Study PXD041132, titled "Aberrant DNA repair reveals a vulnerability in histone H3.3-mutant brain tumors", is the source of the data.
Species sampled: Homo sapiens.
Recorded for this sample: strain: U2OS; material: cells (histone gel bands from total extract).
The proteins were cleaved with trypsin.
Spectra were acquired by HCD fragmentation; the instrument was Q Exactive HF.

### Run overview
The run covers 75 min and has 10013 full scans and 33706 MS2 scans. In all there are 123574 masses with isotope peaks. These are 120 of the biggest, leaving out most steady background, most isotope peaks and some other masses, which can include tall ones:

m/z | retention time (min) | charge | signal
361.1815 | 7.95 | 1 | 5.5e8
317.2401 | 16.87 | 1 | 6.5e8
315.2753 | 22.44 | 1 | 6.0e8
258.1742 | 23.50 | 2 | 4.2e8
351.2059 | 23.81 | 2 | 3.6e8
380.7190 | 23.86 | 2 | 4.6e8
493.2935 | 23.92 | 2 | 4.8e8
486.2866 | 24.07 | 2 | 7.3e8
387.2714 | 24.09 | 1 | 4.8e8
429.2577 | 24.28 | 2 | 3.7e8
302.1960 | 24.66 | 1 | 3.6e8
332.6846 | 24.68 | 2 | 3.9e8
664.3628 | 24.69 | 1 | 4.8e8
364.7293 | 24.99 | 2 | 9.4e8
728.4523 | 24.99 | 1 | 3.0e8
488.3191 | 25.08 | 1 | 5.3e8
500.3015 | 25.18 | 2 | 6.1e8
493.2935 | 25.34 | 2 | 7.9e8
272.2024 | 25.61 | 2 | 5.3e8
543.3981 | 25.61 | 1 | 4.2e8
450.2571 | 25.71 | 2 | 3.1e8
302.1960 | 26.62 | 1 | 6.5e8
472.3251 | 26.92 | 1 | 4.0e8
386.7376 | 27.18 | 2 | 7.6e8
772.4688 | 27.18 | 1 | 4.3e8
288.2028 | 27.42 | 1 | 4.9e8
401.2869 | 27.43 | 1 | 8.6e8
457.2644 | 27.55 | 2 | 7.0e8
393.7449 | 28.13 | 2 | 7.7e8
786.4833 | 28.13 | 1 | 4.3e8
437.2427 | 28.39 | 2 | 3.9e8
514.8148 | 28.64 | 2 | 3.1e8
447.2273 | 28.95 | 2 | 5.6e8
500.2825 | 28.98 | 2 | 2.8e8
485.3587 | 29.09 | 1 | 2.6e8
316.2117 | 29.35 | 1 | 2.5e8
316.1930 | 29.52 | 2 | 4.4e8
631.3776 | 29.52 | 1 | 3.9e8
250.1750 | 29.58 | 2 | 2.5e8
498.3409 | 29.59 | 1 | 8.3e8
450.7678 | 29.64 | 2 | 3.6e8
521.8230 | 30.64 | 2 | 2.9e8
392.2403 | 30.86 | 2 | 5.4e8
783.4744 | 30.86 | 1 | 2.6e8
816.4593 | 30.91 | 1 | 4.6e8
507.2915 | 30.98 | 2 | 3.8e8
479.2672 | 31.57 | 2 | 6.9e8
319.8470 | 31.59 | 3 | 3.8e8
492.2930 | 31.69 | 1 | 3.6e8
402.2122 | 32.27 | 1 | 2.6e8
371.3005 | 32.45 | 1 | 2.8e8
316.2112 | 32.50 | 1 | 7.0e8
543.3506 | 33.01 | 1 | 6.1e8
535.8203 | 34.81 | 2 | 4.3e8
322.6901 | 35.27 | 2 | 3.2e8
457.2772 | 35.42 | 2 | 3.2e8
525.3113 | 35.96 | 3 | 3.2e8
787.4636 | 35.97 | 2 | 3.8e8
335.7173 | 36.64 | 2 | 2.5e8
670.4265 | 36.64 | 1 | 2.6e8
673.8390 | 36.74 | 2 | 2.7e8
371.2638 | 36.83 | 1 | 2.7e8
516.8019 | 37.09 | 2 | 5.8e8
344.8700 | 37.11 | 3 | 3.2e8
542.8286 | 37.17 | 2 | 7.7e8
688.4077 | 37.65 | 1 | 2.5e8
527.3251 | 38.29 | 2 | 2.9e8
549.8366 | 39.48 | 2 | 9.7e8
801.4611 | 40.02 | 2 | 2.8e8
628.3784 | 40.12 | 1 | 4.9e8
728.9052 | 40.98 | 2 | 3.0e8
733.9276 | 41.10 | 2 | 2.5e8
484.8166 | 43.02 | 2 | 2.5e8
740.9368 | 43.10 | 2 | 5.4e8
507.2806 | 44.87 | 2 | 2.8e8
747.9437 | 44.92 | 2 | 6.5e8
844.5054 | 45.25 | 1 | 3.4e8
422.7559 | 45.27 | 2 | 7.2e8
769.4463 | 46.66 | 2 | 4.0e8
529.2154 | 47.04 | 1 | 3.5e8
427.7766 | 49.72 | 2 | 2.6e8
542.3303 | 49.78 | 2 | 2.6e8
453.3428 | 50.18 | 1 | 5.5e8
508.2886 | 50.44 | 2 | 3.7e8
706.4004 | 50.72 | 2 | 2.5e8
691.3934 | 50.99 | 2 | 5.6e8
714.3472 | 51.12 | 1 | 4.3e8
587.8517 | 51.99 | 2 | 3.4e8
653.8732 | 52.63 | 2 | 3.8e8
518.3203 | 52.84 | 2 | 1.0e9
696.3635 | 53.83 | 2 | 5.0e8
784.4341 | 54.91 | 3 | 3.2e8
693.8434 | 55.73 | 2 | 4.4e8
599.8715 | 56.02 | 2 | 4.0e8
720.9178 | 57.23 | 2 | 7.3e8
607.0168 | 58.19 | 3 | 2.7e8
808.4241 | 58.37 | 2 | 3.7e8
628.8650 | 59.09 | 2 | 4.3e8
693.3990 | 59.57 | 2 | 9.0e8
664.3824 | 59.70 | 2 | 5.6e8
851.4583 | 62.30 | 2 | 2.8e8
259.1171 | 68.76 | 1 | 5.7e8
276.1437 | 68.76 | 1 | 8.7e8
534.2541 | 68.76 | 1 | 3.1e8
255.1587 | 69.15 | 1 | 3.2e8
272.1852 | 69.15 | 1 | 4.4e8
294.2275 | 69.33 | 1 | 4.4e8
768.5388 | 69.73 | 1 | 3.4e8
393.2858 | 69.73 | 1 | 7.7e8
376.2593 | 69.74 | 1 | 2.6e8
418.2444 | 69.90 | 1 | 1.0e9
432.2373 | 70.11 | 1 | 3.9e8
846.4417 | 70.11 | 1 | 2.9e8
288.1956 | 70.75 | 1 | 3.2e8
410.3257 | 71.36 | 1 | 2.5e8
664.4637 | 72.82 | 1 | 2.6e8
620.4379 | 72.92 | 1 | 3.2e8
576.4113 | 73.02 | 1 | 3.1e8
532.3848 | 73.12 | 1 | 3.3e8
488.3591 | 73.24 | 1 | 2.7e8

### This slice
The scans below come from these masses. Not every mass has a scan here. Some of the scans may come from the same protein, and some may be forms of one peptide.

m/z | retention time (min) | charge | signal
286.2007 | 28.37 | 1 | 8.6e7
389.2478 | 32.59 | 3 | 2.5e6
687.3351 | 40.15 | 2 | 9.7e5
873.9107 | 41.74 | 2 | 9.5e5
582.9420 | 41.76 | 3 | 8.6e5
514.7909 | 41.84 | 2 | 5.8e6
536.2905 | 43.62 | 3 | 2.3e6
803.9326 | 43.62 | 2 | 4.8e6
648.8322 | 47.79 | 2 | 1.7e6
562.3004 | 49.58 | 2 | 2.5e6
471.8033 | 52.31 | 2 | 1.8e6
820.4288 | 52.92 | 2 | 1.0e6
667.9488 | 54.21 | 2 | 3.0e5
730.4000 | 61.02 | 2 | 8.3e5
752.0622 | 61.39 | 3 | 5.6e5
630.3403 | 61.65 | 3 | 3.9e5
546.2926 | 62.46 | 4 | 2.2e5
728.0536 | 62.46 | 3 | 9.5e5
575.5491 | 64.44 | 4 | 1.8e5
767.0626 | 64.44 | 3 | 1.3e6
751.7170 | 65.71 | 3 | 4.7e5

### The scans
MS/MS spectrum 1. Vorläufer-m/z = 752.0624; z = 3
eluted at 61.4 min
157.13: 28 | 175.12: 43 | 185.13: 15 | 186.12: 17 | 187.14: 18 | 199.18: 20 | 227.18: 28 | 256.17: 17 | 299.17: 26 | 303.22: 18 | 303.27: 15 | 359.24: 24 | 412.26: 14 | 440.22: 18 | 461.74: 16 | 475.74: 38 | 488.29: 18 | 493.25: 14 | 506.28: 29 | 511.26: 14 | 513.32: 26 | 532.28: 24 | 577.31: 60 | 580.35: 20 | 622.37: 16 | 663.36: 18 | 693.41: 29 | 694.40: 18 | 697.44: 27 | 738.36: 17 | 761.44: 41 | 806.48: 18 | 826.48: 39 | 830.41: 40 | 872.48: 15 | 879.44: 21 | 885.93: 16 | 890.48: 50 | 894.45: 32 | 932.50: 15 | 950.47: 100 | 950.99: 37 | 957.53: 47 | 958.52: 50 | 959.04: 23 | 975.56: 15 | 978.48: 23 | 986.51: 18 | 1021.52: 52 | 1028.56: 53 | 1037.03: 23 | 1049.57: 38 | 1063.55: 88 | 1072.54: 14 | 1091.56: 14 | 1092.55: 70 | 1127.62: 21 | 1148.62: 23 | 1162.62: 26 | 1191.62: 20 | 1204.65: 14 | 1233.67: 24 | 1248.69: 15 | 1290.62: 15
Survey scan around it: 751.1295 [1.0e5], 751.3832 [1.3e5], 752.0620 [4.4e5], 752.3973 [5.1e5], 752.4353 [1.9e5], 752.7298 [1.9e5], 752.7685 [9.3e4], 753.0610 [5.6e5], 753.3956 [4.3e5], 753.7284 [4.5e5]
Fragment assignments: b(10) 950.47 | b(11) 1063.55 | y(8) 1092.55 | y(4) 577.31 | y(8)-CH4SO 1028.56 | y(7) 1021.52 | y(6) 890.48 | y(1) 175.12 | y(5) 761.44 | y(6)-CH4SO 826.48 | b(10)²⁺ 475.74 | y(3) 506.28 | int AL-CO 157.13 | y(5)-CH4SO 697.44 | y(4)-CH4SO 513.32 | int QVA 299.17 | b(12) 1162.62 | y(2) 359.24 | b(11)²⁺ 532.28 | b(13) 1233.67 | b(9) 879.44 | y(9) 1191.62 | b(7) 663.36 | b(9)²⁺ 440.22 | int K(+56.03)A 256.17 | b(15)-H2O²⁺ 738.36 | int AL 185.13 | b(5) 493.25 | y(7)²⁺ 511.26
Assignment: GLGHQVATDALVAMEK(+56.03)AM(+15.99)K(+56.03)R
Confidence: probable, 90%
Source protein: RNA-splicing ligase RtcB homolog (RTCB, Q9Y3I0)

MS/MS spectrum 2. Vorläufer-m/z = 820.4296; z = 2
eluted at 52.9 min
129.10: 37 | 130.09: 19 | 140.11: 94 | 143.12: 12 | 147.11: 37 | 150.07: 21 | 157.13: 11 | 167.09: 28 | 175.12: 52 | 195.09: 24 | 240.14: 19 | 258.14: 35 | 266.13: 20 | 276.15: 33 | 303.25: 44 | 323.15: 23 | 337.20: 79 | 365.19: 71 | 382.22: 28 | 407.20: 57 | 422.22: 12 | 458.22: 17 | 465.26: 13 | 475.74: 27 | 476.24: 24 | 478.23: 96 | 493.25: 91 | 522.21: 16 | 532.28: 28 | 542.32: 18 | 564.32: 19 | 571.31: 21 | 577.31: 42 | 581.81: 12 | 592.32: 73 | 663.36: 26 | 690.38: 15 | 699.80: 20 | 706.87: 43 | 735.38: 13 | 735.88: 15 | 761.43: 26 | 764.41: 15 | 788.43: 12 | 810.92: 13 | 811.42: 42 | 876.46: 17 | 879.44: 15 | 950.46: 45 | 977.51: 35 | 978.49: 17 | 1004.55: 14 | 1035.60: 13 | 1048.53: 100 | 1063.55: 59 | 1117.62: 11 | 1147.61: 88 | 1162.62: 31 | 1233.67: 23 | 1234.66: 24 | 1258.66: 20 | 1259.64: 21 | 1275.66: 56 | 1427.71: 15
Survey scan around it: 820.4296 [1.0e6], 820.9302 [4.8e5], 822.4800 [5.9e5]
Against scan 1, the neutral mass is about 614.32 Da lighter. Shared peaks include scan 1's b(7), b(9), b(10), b(10)²⁺, b(11), b(11)²⁺, b(12) and b(13). Shifted by that mass: scan 1's y(5) to 147.11 (y(1) here), y(6) to 276.15 (y(2) here), y(7) to 407.20 (y(3) here), y(8) to 478.23 (y(4) here), y(9) to 577.31 (y(5) here).
Fragment assignments: y(10) 1048.53 | y(4) 478.23 | b(5) 493.25 | y(11) 1147.61 | a(4) 337.20 | b(6) 592.32 | b(4) 365.19 | b(11) 1063.55 | y(3) 407.20 | y(12) 1275.66 | b(10) 950.46 | y(13)²⁺ 706.87 | parent-H2O²⁺ 811.42 | y(5) 577.31 | y(1) 147.11 | y(1)-H2O 129.10 | y(2)-H2O 258.14 | y(9) 977.51 | y(2) 276.15 | b(12) 1162.62 | b(11)²⁺ 532.28 | int GH-CO 167.09 | b(10)²⁺ 475.74 | b(7) 663.36 | y(7) 761.43 | int GH 195.09 | b(13)+i 1234.66 | b(5)-NH3 476.24 | b(13) 1233.67 | int GHQ 323.15 | int HQ 266.13 | y(12)-NH3 1258.66 | y(1)-NH3 130.09 | y(8) 876.46 | y(6) 690.38 | y(14)²⁺+i 735.88 | b(8) 764.41 | b(9) 879.44 | a(5) 465.26 | y(14)²⁺ 735.38 | b(12)²⁺ 581.81 | a(2) 143.12 | int GHQV 422.22
Assignment: GLGHQVATDALVAMEK
Confidence: secure, 99%
Source protein: RNA-splicing ligase RtcB homolog (RTCB, Q9Y3I0)

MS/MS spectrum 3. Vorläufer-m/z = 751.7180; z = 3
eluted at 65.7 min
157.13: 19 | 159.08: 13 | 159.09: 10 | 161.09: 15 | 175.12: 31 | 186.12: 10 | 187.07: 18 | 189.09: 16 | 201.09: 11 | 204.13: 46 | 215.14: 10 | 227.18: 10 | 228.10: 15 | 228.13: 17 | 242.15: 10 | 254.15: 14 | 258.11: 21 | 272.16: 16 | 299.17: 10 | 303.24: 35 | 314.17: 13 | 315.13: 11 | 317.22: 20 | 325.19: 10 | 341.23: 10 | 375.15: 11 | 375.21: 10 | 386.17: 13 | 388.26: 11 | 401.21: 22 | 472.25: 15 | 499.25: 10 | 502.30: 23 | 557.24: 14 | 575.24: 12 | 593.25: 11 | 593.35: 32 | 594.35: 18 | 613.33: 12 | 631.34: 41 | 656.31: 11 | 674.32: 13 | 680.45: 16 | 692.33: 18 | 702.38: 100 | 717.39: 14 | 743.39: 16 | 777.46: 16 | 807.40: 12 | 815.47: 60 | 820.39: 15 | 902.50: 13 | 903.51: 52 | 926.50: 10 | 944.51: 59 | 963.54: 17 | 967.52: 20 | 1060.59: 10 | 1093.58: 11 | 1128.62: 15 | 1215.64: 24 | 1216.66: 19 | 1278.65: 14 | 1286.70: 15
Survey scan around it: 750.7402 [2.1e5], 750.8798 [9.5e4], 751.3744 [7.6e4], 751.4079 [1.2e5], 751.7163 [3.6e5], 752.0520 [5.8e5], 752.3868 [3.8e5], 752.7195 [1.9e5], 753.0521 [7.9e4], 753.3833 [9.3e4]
Fragment assignments: y(7) 702.38 | y(8) 815.47 | y(9) 944.51 | y(2) 204.13 | y(6) 631.34 | y(11) 1215.64 | y(5) 502.30 | int SK(+56.03)E 401.21 | int GEA 258.11 | y(3) 317.22 | int GE 187.07 | b(7) 692.33 | int VQ 228.13 | b(2) 189.09 | int SK(+56.03) 272.16 | y(12) 1286.70 | b(8) 820.39 | y(10) 1128.62 | a(2) 161.09 | b(3)-H2O 228.10 | y(13)²⁺ 717.39 | int SK(+56.03)-H2O 254.15 | int K(+56.03)E 314.17 | int AENA 386.17 | int TG 159.08 | b(7)-H2O 674.32 | b(6)-H2O 575.24 | y(6)-H2O 613.33 | int AEN 315.13 | b(4) 375.15 | int EA 201.09 | y(4) 388.26 | b(6) 593.25 | y(9)-H2O 926.50 | int NAL 299.17 | int FVQ 375.21 | y(2)-H2O 186.12 | int ALG 242.15
Assignment: STGEAFVQFASK(+56.03)EIAENALGK
Confidence: probable, 90%
Source protein: Heterogeneous nuclear ribonucleoprotein H3 (HNRNPH3, P31942)

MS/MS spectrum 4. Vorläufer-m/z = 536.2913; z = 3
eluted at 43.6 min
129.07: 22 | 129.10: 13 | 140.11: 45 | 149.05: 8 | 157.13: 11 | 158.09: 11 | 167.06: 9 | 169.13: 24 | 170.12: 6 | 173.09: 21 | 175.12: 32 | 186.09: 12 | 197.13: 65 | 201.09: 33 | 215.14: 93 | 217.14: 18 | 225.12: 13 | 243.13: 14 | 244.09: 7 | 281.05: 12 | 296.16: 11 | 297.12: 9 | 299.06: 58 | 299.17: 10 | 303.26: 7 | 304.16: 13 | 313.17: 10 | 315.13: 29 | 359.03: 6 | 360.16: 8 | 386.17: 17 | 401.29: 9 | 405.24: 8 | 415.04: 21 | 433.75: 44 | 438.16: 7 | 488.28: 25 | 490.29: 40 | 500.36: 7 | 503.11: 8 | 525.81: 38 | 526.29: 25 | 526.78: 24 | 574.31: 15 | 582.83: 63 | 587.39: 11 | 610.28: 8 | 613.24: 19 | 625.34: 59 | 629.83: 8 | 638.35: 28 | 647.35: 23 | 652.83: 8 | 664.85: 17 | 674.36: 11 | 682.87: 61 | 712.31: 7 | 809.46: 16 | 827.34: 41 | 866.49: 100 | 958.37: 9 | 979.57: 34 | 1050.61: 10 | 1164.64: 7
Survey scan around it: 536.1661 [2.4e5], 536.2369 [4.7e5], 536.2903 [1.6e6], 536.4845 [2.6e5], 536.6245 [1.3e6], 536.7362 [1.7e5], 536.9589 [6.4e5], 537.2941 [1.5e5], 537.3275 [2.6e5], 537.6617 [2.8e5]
Fragment assignments: y(6) 866.49 | a(2) 215.14 | y(9)²⁺ 582.83 | y(11)²⁺ 682.87 | y(4) 625.34 | y(6)²⁺ 433.75 | y(7)²⁺ 490.29 | y(8)²⁺ 525.81 | y(7) 979.57 | int AE 201.09 | y(1) 175.12 | int AEN 315.13 | y(10)-H2O²⁺ 638.35 | y(3) 488.28 | y(10)²⁺ 647.35 | int AE-CO 173.09 | int AENA 386.17 | y(5) 809.46 | y(9)-NH3²⁺ 574.31 | b(2) 243.13 | y(2) 304.16 | b(2)-H2O 225.12 | int NA 186.09 | y(11)-NH3²⁺ 674.36 | b(3)-H2O 296.16 | y(1)-NH3 158.09 | y(8) 1050.61 | y(4)²⁺ 313.17 | int NAL 299.17 | int AEN-H2O 297.12 | y(5)²⁺ 405.24 | b(6)-H2O 610.28 | int EN 244.09 | y(9) 1164.64
Assignment: EIAENALGK(+56.03)HK(+56.03)ER
Confidence: probable, 90%
Source protein: Heterogeneous nuclear ribonucleoprotein H3 (HNRNPH3, P31942)

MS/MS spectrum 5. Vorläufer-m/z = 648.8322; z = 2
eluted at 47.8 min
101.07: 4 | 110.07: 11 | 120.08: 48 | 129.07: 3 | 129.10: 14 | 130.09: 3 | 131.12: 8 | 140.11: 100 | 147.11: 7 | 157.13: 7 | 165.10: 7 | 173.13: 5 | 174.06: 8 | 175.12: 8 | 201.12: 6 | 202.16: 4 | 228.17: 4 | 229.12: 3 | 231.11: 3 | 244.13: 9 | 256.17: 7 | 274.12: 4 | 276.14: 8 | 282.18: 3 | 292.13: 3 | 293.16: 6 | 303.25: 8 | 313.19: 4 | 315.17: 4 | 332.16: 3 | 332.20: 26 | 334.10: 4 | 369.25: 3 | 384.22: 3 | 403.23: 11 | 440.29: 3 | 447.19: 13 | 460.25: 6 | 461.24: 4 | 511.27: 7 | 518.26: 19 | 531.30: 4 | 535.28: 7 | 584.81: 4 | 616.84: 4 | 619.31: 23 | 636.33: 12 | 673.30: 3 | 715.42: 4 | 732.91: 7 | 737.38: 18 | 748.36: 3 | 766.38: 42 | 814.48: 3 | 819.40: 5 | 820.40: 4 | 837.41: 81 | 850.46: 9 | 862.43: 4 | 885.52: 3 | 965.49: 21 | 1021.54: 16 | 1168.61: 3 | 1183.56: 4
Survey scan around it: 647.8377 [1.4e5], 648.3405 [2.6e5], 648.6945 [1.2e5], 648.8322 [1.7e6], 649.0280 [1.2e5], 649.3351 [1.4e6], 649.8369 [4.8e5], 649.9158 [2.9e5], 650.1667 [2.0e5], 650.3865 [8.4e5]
Fragment assignments: y(8) 837.41 | immonium F 120.08 | y(7) 766.38 | y(3) 332.20 | y(6) 619.31 | b(9) 965.49 | y(5) 518.26 | y(9) 1021.54 | y(1)-H2O 129.10 | int AFK(+56.03) 403.23 | b(3) 276.14 | y(1) 147.11 | y(9)²⁺ 511.27 | int K(+56.03)A 256.17 | b(4) 460.25 | b(8)-NH3 819.40 | int K(+56.03)A-CO 228.17 | a(2) 101.07 | y(8)-NH3 820.40 | y(4) 461.24 | y(3)-NH3 315.17 | y(10)²⁺ 584.81 | b(5) 531.30 | y(7)-H2O 748.36 | y(1)-NH3 130.09 | y(10) 1168.61 | b(2) 129.07
Assignment: GAFK(+56.03)AFTGEGQK
Confidence: probable, 90%
Source protein: NSFL1 cofactor p47 (NSFL1C, Q9UNZ2)

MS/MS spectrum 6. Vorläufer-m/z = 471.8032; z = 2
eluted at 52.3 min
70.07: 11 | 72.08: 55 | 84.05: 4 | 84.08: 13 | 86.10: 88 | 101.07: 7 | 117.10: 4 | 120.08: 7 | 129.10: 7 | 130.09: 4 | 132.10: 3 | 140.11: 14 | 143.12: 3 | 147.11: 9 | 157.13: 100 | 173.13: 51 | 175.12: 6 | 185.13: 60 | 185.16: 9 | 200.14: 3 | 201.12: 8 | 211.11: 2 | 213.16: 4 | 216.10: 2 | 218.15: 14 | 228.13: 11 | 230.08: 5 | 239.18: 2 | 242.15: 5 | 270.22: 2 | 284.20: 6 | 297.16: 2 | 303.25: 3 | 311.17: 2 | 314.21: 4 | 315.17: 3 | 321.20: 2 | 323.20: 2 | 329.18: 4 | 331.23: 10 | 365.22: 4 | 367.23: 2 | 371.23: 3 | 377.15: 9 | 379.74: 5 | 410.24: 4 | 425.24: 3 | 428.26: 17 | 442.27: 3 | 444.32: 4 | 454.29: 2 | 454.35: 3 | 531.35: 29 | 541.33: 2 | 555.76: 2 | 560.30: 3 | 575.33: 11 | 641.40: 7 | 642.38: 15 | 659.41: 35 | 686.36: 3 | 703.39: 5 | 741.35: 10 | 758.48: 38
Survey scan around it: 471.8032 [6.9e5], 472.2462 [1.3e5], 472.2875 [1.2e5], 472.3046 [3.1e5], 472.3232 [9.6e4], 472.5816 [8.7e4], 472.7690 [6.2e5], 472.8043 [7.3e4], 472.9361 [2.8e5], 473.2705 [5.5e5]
Fragment assignments: a(2) 157.13 | immonium L/I 86.10 | b(2) 185.13 | immonium V 72.08 | y(7) 758.48 | y(6) 659.41 | y(5) 531.35 | y(6)-NH3 642.38 | y(2) 218.15 | immonium K-NH3 84.08 | int VQ 228.13 | y(3) 331.23 | int LV-CO 185.16 | y(1) 147.11 | y(2)-NH3 201.12 | y(6)-H2O 641.40 | y(1)-H2O 129.10 | immonium Q 101.07 | b(3) 284.20 | y(7)²⁺ 379.74 | y(4) 444.32 | int QSL 329.18 | y(3)-NH3 314.21 | y(1)-NH3 130.09 | immonium Q-NH3 84.05 | int LV 213.16 | y(2)-H2O 200.14 | int QSLL 442.27 | y(7)-NH3²⁺ 371.23 | int VQS 315.17 | int QS 216.10 | y(6)-H2O²⁺ 321.20 | int VQS-H2O 297.16 | int QSL-H2O 311.17
Assignment: ALVQSLLAK
Confidence: secure, 99%
Source protein: ADP-ribosylhydrolase ARH3 (ADPRS, Q9NX46)

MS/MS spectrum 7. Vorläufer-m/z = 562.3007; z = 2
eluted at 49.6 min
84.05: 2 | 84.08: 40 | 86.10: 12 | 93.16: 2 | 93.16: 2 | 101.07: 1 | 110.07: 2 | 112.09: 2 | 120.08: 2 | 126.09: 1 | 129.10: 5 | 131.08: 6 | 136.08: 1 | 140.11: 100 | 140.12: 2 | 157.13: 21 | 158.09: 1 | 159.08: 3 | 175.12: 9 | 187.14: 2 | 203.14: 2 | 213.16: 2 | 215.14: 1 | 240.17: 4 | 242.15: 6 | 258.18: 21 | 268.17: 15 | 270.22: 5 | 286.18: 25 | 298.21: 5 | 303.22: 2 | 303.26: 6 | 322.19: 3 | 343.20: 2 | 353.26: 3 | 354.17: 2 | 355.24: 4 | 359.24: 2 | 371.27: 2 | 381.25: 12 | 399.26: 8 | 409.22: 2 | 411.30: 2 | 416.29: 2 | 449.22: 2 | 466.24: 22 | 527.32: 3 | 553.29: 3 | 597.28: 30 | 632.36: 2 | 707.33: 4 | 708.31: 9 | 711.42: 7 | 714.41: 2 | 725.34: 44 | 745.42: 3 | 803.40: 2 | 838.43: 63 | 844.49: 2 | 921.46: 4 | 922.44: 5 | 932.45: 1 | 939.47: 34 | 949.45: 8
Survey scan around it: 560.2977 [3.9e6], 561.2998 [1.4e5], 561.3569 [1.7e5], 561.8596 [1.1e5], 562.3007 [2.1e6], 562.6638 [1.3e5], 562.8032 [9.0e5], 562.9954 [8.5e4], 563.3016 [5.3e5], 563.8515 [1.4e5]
Fragment assignments: y(7) 838.43 | y(6) 725.34 | y(8) 939.47 | y(5) 597.28 | b(2) 286.18 | y(4) 466.24 | a(2) 258.18 | a(1) 157.13 | b(2)-H2O 268.17 | b(3)-H2O 381.25 | immonium L/I 86.10 | y(1) 175.12 | y(6)-NH3 708.31 | b(3) 399.26 | int IQ 242.15 | y(8)-H2O 921.46 | y(6)-H2O 707.33 | parent-H2O²⁺ 553.29 | y(2) 322.19 | b(4) 527.32 | int TI-CO 187.14 | y(4)-NH3 449.22 | immonium F 120.08 | immonium Q-NH3 84.05 | immonium R-NH3 112.09 | y(6)-H2O²⁺ 354.17 | a(3) 371.27 | y(3) 409.22 | int TIQ 343.20 | b(8)-NH3 932.45 | int TI 215.14 | y(1)-NH3 158.09 | immonium Q 101.07
Assignment: K(+56.03)TIQMGSFR
Confidence: probable, 90%
Source protein: Protein canopy homolog 2 (CNPY2, Q9Y2B0)

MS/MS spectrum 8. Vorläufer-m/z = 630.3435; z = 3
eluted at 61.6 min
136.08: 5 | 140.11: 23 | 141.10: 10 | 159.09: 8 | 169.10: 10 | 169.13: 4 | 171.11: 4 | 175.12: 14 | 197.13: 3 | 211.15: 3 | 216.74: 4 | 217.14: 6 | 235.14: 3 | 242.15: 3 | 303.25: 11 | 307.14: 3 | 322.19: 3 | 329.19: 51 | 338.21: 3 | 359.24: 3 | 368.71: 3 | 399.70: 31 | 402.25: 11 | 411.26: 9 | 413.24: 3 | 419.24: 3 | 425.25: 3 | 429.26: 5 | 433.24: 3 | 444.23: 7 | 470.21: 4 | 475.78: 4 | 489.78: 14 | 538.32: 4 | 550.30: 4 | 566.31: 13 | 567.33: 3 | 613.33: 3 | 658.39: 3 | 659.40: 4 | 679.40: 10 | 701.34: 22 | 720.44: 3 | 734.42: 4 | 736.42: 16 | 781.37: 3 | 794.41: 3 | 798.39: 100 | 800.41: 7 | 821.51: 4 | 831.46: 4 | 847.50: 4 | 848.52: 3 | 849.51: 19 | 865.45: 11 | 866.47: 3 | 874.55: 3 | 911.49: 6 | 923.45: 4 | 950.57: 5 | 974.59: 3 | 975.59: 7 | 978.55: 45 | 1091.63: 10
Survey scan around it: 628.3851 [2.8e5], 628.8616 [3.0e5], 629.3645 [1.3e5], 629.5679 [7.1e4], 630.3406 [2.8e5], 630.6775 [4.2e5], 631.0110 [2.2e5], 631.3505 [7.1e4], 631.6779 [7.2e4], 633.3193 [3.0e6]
Fragment assignments: y(7) 798.39 | y(3) 329.19 | b(8) 978.55 | y(7)²⁺ 399.70 | y(6) 701.34 | b(7) 849.51 | b(6) 736.42 | b(8)²⁺ 489.78 | y(1) 175.12 | b(4) 566.31 | int PA-CO 141.10 | int PA 169.10 | b(5) 679.40 | b(9) 1091.63 | immonium W 159.09 | y(4) 444.23 | a(2) 217.14 | y(8) 911.49 | b(3) 429.26 | a(7) 821.51 | int PAWD 470.21 | int LG 171.11 | a(4) 538.32 | y(5)-NH3²⁺ 307.14 | int K(+56.03)H 322.19 | b(7)²⁺ 425.25 | b(6)²⁺ 368.71 | y(7)-NH3 781.37 | int IP 211.15 | int LGLE 413.24
Assignment: LMK(+56.03)HLGLEIPAWDGPR
Confidence: probable, 90%
Source protein: NAD-dependent protein deacylase sirtuin-6 (SIRT6, Q8N6T7)

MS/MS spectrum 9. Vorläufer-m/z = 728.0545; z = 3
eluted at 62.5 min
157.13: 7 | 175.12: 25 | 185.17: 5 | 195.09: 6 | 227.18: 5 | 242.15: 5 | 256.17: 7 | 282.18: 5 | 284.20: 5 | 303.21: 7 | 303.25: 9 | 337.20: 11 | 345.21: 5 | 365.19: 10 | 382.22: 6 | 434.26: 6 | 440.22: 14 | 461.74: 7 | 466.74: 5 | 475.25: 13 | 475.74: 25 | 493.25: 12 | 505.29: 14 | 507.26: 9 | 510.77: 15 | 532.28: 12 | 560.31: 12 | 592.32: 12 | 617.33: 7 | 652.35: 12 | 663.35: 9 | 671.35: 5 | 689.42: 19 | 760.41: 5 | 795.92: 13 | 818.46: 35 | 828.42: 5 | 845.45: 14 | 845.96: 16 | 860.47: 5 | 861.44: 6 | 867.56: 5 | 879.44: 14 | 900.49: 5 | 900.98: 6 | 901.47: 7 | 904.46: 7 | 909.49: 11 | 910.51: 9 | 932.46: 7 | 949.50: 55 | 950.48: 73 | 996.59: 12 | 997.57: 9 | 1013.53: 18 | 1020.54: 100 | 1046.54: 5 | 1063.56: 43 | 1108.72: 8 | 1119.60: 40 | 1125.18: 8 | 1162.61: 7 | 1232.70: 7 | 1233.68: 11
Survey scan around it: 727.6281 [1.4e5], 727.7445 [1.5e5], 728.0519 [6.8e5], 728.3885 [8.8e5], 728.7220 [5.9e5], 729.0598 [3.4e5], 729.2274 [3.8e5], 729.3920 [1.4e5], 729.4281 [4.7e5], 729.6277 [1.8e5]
Compared with scan 1, the neutral mass is about 72.02 Da lighter. Recurring here: scan 1's b(9), b(9)²⁺, b(10), b(10)²⁺, b(11), b(11)²⁺, b(12) and y(1). Shifted by that mass: that scan's y(3) to 434.26, y(4) to 505.29, y(5) to 689.42, y(6) to 818.46, y(7) to 949.50.
Fragment assignments: y(8) 1020.54 | b(10) 950.48 | y(7) 949.50 | b(11) 1063.56 | y(9) 1119.60 | y(6) 818.46 | b(10)²⁺ 475.74 | y(1) 175.12 | y(5) 689.42 | y(15)²⁺+i 845.96 | y(8)²⁺ 510.77 | b(9)²⁺ 440.22 | b(9) 879.44 | y(4) 505.29 | y(15)²⁺ 845.45 | y(14)²⁺ 795.92 | y(7)²⁺ 475.25 | b(11)²⁺ 532.28 | b(5) 493.25 | b(6) 592.32 | y(9)²⁺ 560.31 | y(16)²⁺ 909.49 | a(4) 337.20 | b(4) 365.19 | b(7) 663.35 | y(2) 303.21 | b(12) 1162.61 | y(16)-NH3²⁺+i 901.47 | b(13)²⁺ 617.33 | y(10) 1232.70 | b(10)-H2O 932.46 | int K(+56.03)A 256.17 | y(3) 434.26 | y(16)-NH3²⁺ 900.98 | int GH 195.09 | b(10)-H2O²⁺ 466.74 | y(18)³⁺ 671.35 | y(16)-H2O²⁺ 900.49 | y(13)²⁺ 760.41 | y(5)²⁺ 345.21 | int ALV 284.20
Assignment: GLGHQVATDALVAMEK(+56.03)AMKR
Confidence: probable, 90%
Source protein: RNA-splicing ligase RtcB homolog (RTCB, Q9Y3I0)

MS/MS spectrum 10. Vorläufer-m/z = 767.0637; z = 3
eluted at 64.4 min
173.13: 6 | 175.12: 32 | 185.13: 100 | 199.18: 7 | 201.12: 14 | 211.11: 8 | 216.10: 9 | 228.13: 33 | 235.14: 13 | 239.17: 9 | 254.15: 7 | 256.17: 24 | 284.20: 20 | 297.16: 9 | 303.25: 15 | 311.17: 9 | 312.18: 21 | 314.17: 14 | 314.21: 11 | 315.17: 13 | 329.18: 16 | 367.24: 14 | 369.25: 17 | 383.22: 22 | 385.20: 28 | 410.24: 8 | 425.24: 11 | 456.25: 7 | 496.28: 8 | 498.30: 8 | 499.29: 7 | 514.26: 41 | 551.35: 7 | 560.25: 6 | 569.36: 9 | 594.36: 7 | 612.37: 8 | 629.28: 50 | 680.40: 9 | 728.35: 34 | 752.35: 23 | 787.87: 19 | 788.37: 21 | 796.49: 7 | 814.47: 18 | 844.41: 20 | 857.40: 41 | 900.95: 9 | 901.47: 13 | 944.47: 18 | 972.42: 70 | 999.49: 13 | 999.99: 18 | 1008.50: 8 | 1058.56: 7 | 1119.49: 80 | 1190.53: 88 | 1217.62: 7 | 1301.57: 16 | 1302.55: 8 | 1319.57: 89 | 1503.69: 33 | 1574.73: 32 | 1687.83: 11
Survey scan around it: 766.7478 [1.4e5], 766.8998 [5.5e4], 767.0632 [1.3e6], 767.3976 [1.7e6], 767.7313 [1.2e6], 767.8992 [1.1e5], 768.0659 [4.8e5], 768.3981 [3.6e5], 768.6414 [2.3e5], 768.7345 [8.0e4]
Against scan 6, this peptide measures about 1356.58 Da heavier. Recurring here: scan 6's b(2) and b(3). Moved by the same mass: that scan's y(1) to 1503.69 (y(12) here), y(2) to 1574.73 (y(13) here), y(3) to 1687.83 (y(14) here).
Fragment assignments: b(2) 185.13 | y(11) 1319.57 | y(10) 1190.53 | y(9) 1119.49 | y(8) 972.42 | y(5) 629.28 | y(7) 857.40 | y(4) 514.26 | y(6) 728.35 | y(12) 1503.69 | int VQ 228.13 | y(13) 1574.73 | y(1) 175.12 | int AK(+56.03) 256.17 | y(12)²⁺ 752.35 | y(3) 383.22 | y(2) 312.18 | y(13)²⁺+i 788.37 | y(14)²⁺ 844.41 | b(3) 284.20 | y(13)²⁺ 787.87 | y(17)-NH3²⁺ 999.99 | y(16)²⁺ 944.47 | int LAK(+56.03) 369.25 | y(11)-H2O 1301.57 | int QSL 329.18 | int SL 201.12 | int K(+56.03)E 314.17 | y(17)-H2O²⁺ 999.49 | y(14) 1687.83 | int SLL 314.21 | int QS 216.10 | y(15)²⁺ 900.95 | int QSL-H2O 311.17 | b(6) 612.37 | y(17)²⁺ 1008.50 | int LAK(+56.03)E 498.30 | y(11)-NH3 1302.55 | b(5) 499.29 | int AK(+56.03)EA 456.25 | b(6)-H2O 594.36 | b(8) 796.49 | y(9)²⁺ 560.25 | int SL-CO 173.13
Assignment: ALVQSLLAK(+56.03)EAFDEVDMAHR
Confidence: probable, 90%
Source protein: ADP-ribosylhydrolase ARH3 (ADPRS, Q9NX46)

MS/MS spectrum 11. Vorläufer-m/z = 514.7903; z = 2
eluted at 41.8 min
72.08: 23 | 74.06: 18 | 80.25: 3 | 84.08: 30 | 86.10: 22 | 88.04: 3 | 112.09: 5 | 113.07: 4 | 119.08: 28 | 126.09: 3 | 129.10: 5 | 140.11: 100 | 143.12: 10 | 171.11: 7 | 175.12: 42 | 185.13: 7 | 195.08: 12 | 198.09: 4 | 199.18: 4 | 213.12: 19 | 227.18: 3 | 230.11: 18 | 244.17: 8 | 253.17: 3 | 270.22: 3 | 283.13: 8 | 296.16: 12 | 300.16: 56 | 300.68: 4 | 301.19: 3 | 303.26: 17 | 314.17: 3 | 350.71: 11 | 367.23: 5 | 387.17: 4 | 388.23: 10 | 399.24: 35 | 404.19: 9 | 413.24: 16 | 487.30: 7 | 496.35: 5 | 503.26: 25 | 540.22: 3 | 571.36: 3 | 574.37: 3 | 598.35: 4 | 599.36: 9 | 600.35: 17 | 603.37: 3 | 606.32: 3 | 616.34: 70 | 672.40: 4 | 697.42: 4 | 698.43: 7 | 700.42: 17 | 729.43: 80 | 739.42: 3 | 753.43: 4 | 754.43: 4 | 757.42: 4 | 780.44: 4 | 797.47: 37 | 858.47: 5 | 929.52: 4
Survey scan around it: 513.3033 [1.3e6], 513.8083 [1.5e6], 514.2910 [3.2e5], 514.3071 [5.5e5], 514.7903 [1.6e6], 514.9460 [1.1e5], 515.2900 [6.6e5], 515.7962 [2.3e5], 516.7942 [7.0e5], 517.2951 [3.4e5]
Fragment assignments: y(6) 729.43 | y(5) 616.34 | b(2) 300.16 | y(1) 175.12 | y(4) 503.26 | immonium V 72.08 | immonium L/I 86.10 | b(3) 413.24 | y(3) 404.19 | b(2)-NH3 283.13 | immonium R-NH3 112.09 | y(3)-NH3 387.17 | a(1) 88.04
Assignment: DK(+56.03)IIVNDR
Confidence: probable, 90%
Source protein: RNA-splicing ligase RtcB homolog (RTCB, Q9Y3I0)

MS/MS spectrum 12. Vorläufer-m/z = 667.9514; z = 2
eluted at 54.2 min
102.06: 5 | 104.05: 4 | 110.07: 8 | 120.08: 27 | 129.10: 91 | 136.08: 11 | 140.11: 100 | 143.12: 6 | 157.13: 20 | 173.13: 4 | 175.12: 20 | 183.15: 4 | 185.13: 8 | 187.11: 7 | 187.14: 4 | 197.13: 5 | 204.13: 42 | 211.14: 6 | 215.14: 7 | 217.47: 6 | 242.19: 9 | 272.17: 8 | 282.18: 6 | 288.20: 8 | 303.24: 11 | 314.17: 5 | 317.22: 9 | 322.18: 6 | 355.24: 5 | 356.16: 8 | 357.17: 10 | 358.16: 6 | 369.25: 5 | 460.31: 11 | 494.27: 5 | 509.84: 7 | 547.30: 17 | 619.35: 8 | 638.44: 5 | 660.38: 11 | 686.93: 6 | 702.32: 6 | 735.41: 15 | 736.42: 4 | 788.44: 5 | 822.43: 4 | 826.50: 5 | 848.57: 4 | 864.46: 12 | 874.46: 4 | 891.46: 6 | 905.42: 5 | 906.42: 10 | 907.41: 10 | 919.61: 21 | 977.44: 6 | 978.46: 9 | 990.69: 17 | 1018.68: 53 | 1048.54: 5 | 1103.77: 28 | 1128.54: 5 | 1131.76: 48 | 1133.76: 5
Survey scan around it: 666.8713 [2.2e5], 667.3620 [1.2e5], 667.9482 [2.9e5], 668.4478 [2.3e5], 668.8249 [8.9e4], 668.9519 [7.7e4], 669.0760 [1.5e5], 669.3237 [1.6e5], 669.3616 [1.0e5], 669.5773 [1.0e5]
Fragment assignments: b(9) 1018.68 | b(10) 1131.76 | y(2) 204.13 | a(10) 1103.77 | b(8) 919.61 | a(2) 157.13 | a(9) 990.69 | b(8)²⁺ 460.31 | y(3) 317.22 | b(2) 185.13 | y(2)-NH3 187.11 | b(9)²⁺ 509.84 | int PIA 282.18 | y(10)-NH3 1133.76 | b(5) 638.44 | b(3) 369.25 | b(7) 848.57
Assignment: AIK(+56.03)LRPIAVIKG
Confidence: probable, 90%
Source protein: RNA-splicing ligase RtcB homolog (RTCB, Q9Y3I0)

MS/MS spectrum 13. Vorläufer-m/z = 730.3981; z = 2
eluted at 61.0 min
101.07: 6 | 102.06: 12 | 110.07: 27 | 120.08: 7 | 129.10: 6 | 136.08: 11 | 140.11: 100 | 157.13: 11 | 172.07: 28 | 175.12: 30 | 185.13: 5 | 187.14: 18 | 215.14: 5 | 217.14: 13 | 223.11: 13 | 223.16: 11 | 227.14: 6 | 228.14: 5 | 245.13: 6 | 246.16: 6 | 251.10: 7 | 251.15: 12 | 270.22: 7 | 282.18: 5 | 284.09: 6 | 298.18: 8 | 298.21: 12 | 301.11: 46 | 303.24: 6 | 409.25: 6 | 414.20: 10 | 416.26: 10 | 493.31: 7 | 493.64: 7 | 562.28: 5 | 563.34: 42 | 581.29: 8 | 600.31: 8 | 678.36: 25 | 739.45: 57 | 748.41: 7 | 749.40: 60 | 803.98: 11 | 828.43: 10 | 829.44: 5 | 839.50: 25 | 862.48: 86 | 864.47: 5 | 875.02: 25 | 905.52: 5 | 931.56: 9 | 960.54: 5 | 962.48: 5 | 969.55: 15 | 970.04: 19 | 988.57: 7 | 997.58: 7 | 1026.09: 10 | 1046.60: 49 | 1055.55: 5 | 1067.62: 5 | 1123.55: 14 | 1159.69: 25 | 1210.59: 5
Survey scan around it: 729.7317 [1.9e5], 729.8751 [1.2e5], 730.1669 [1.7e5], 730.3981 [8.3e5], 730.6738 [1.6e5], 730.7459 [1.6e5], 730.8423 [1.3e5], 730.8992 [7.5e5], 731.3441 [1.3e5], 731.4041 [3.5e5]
Fragment assignments: y(8) 862.48 | y(7) 749.40 | y(9) 1046.60 | b(3) 301.11 | y(5) 563.34 | y(1) 175.12 | b(2) 172.07 | y(10) 1159.69 | y(6) 678.36 | int LK(+56.03) 298.21 | immonium E 102.06 | int LA-CO 157.13 | y(4) 416.26 | b(4) 414.20 | b(5)-NH3 581.29 | immonium F 120.08 | int LK(+56.03)-CO 270.22 | y(2) 246.16 | b(3)-NH3 284.09 | int LA 185.13
Assignment: NGELK(+56.03)LADFGLAR
Confidence: probable, 90%
Source protein: Cyclin-dependent kinase 5 (CDK5, Q00535)

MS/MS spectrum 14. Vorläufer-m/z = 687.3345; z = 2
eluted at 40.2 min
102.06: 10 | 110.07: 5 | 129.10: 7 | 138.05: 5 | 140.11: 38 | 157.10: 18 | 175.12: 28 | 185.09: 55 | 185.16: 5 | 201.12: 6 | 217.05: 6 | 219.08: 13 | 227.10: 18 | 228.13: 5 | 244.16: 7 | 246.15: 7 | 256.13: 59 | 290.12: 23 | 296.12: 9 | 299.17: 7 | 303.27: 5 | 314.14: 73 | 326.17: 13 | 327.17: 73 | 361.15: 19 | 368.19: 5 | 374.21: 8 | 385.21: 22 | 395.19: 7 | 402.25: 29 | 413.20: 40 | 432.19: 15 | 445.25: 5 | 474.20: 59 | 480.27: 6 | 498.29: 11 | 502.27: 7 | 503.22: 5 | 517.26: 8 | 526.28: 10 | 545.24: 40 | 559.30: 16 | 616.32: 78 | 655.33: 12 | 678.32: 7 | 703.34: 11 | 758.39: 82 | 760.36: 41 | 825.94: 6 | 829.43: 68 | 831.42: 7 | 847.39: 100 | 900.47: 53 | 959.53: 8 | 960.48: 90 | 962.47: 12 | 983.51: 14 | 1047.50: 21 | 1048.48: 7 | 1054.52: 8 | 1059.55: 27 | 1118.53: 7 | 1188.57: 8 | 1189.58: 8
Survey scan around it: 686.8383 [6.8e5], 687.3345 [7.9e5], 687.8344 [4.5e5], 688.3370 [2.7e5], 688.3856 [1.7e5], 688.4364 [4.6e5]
Fragment assignments: y(10) 758.39 | y(8) 616.32 | b(4) 327.17 | y(11) 829.43 | b(3) 256.13 | b(5) 474.20 | b(2) 185.09 | y(12) 900.47 | b(6) 545.24 | y(1) 175.12 | int AAM(+15.99) 290.12 | y(13) 1047.50 | int AAAM(+15.99) 361.15 | a(2) 157.10 | y(7) 559.30 | y(13)-CH4SO 983.51 | int AM(+15.99) 219.08 | parent-CH4SO²⁺ 655.33 | y(15) 1189.58 | y(4) 374.21 | y(6) 502.27 | y(2) 246.15 | parent-H2O²⁺ 678.32 | y(14) 1118.53 | a(3) 228.13
Assignment: (+42.01)-AAAAM(+15.99)AAAAGGGAGAAR
Confidence: secure, 99%
Source protein: ADP-ribosylhydrolase ARH3 (ADPRS, Q9NX46)

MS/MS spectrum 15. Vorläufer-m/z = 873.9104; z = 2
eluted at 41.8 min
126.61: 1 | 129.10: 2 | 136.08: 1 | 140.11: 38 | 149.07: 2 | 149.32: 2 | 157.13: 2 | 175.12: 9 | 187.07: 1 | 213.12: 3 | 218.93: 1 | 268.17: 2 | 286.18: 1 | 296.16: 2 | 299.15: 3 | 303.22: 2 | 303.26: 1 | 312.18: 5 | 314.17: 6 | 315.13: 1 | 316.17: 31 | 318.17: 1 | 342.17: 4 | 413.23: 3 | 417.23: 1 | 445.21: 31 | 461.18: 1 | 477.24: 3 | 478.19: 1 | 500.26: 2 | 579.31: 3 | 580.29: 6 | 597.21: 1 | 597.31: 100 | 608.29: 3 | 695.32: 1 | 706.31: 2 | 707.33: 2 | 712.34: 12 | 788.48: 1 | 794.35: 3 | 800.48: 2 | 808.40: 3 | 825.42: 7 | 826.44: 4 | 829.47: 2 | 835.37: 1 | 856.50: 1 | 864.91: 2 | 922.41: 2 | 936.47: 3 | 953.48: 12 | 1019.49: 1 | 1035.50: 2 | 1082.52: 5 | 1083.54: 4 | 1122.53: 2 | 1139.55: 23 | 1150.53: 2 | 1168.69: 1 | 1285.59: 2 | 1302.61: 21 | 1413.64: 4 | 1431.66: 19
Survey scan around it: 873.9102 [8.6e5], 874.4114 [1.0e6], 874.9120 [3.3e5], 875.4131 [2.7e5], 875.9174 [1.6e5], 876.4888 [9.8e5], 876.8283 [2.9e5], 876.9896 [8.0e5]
Fragment assignments: y(5) 597.31 | b(3) 445.21 | b(2) 316.17 | y(10) 1139.55 | y(11) 1302.61 | y(12) 1431.66 | y(6) 712.34 | y(8) 953.48 | y(1) 175.12 | y(7) 825.42 | int K(+56.03)E 314.17 | y(5)-NH3 580.29 | y(9) 1082.52 | y(2) 312.18 | y(12)-H2O 1413.64 | b(2)-NH3 299.15 | y(13)²⁺ 808.40 | b(4) 608.29 | y(8)²⁺ 477.24 | y(5)-H2O 579.31 | y(3) 413.23 | b(6) 794.35 | b(7) 922.41 | y(10)-NH3 1122.53 | y(12)-H2O²⁺ 707.33 | y(11)-NH3 1285.59 | parent-H2O²⁺ 864.91 | int K(+56.03)E-H2O 296.16 | b(9) 1150.53 | b(8) 1035.50 | y(4) 500.26 | int GE 187.07 | int K(+56.03)E-CO 286.18 | int YGEQ 478.19 | int GEQ 315.13 | immonium Y 136.08 | y(6)-NH3 695.32
Assignment: MK(+56.03)EYGEQIDPSTHR
Confidence: probable, 90%
Source protein: Protein canopy homolog 2 (CNPY2, Q9Y2B0)

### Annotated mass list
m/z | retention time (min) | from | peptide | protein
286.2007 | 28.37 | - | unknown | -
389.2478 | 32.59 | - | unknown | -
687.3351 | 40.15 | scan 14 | (+42.01)-AAAAM(+15.99)AAAAGGGAGAAR | ADPRS
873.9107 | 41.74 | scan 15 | MK(+56.03)EYGEQIDPSTHR | CNPY2
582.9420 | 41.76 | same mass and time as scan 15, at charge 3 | MK(+56.03)EYGEQIDPSTHR | CNPY2
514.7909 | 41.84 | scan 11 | DK(+56.03)IIVNDR | RTCB
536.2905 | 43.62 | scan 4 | EIAENALGK(+56.03)HK(+56.03)ER | HNRNPH3
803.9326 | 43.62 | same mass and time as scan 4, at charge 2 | EIAENALGK(+56.03)HK(+56.03)ER | HNRNPH3
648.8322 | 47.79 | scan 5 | GAFK(+56.03)AFTGEGQK | NSFL1C
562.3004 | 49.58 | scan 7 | K(+56.03)TIQMGSFR | CNPY2
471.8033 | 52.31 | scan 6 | ALVQSLLAK | ADPRS
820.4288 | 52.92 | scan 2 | GLGHQVATDALVAMEK | RTCB
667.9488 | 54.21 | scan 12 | AIK(+56.03)LRPIAVIKG | RTCB
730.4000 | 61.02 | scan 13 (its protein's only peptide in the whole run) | NGELK(+56.03)LADFGLAR | CDK5 (rests on one peptide)
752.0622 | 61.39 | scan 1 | GLGHQVATDALVAMEK(+56.03)AM(+15.99)K(+56.03)R | RTCB
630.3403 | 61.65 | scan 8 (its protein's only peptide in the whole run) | LMK(+56.03)HLGLEIPAWDGPR | SIRT6 (rests on one peptide)
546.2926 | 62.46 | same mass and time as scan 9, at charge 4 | GLGHQVATDALVAMEK(+56.03)AMKR | RTCB
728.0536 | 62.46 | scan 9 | GLGHQVATDALVAMEK(+56.03)AMKR | RTCB
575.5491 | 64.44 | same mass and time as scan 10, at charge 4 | ALVQSLLAK(+56.03)EAFDEVDMAHR | ADPRS
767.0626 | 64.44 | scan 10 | ALVQSLLAK(+56.03)EAFDEVDMAHR | ADPRS
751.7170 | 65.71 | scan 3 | STGEAFVQFASK(+56.03)EIAENALGK | HNRNPH3

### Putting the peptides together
- Scans 1, 2, 9, 11 and 12: 4 peptides of RNA-splicing ligase RtcB homolog (RTCB, Q9Y3I0). These scans cover residues 264-291 and 494-505 of its 505 residues.
- Scans 3 and 4: 2 peptides of Heterogeneous nuclear ribonucleoprotein H3 (HNRNPH3, P31942). These scans cover residues 56-80 of its 346 residues.
- Scans 6, 10 and 14: 3 peptides of ADP-ribosylhydrolase ARH3 (ADPRS, Q9NX46). These scans cover residues 2-18 and 84-103 of its 363 residues.
- Scans 7 and 15: 2 peptides of Protein canopy homolog 2 (CNPY2, Q9Y2B0). These scans cover residues 49-57 and 89-102 of its 182 residues.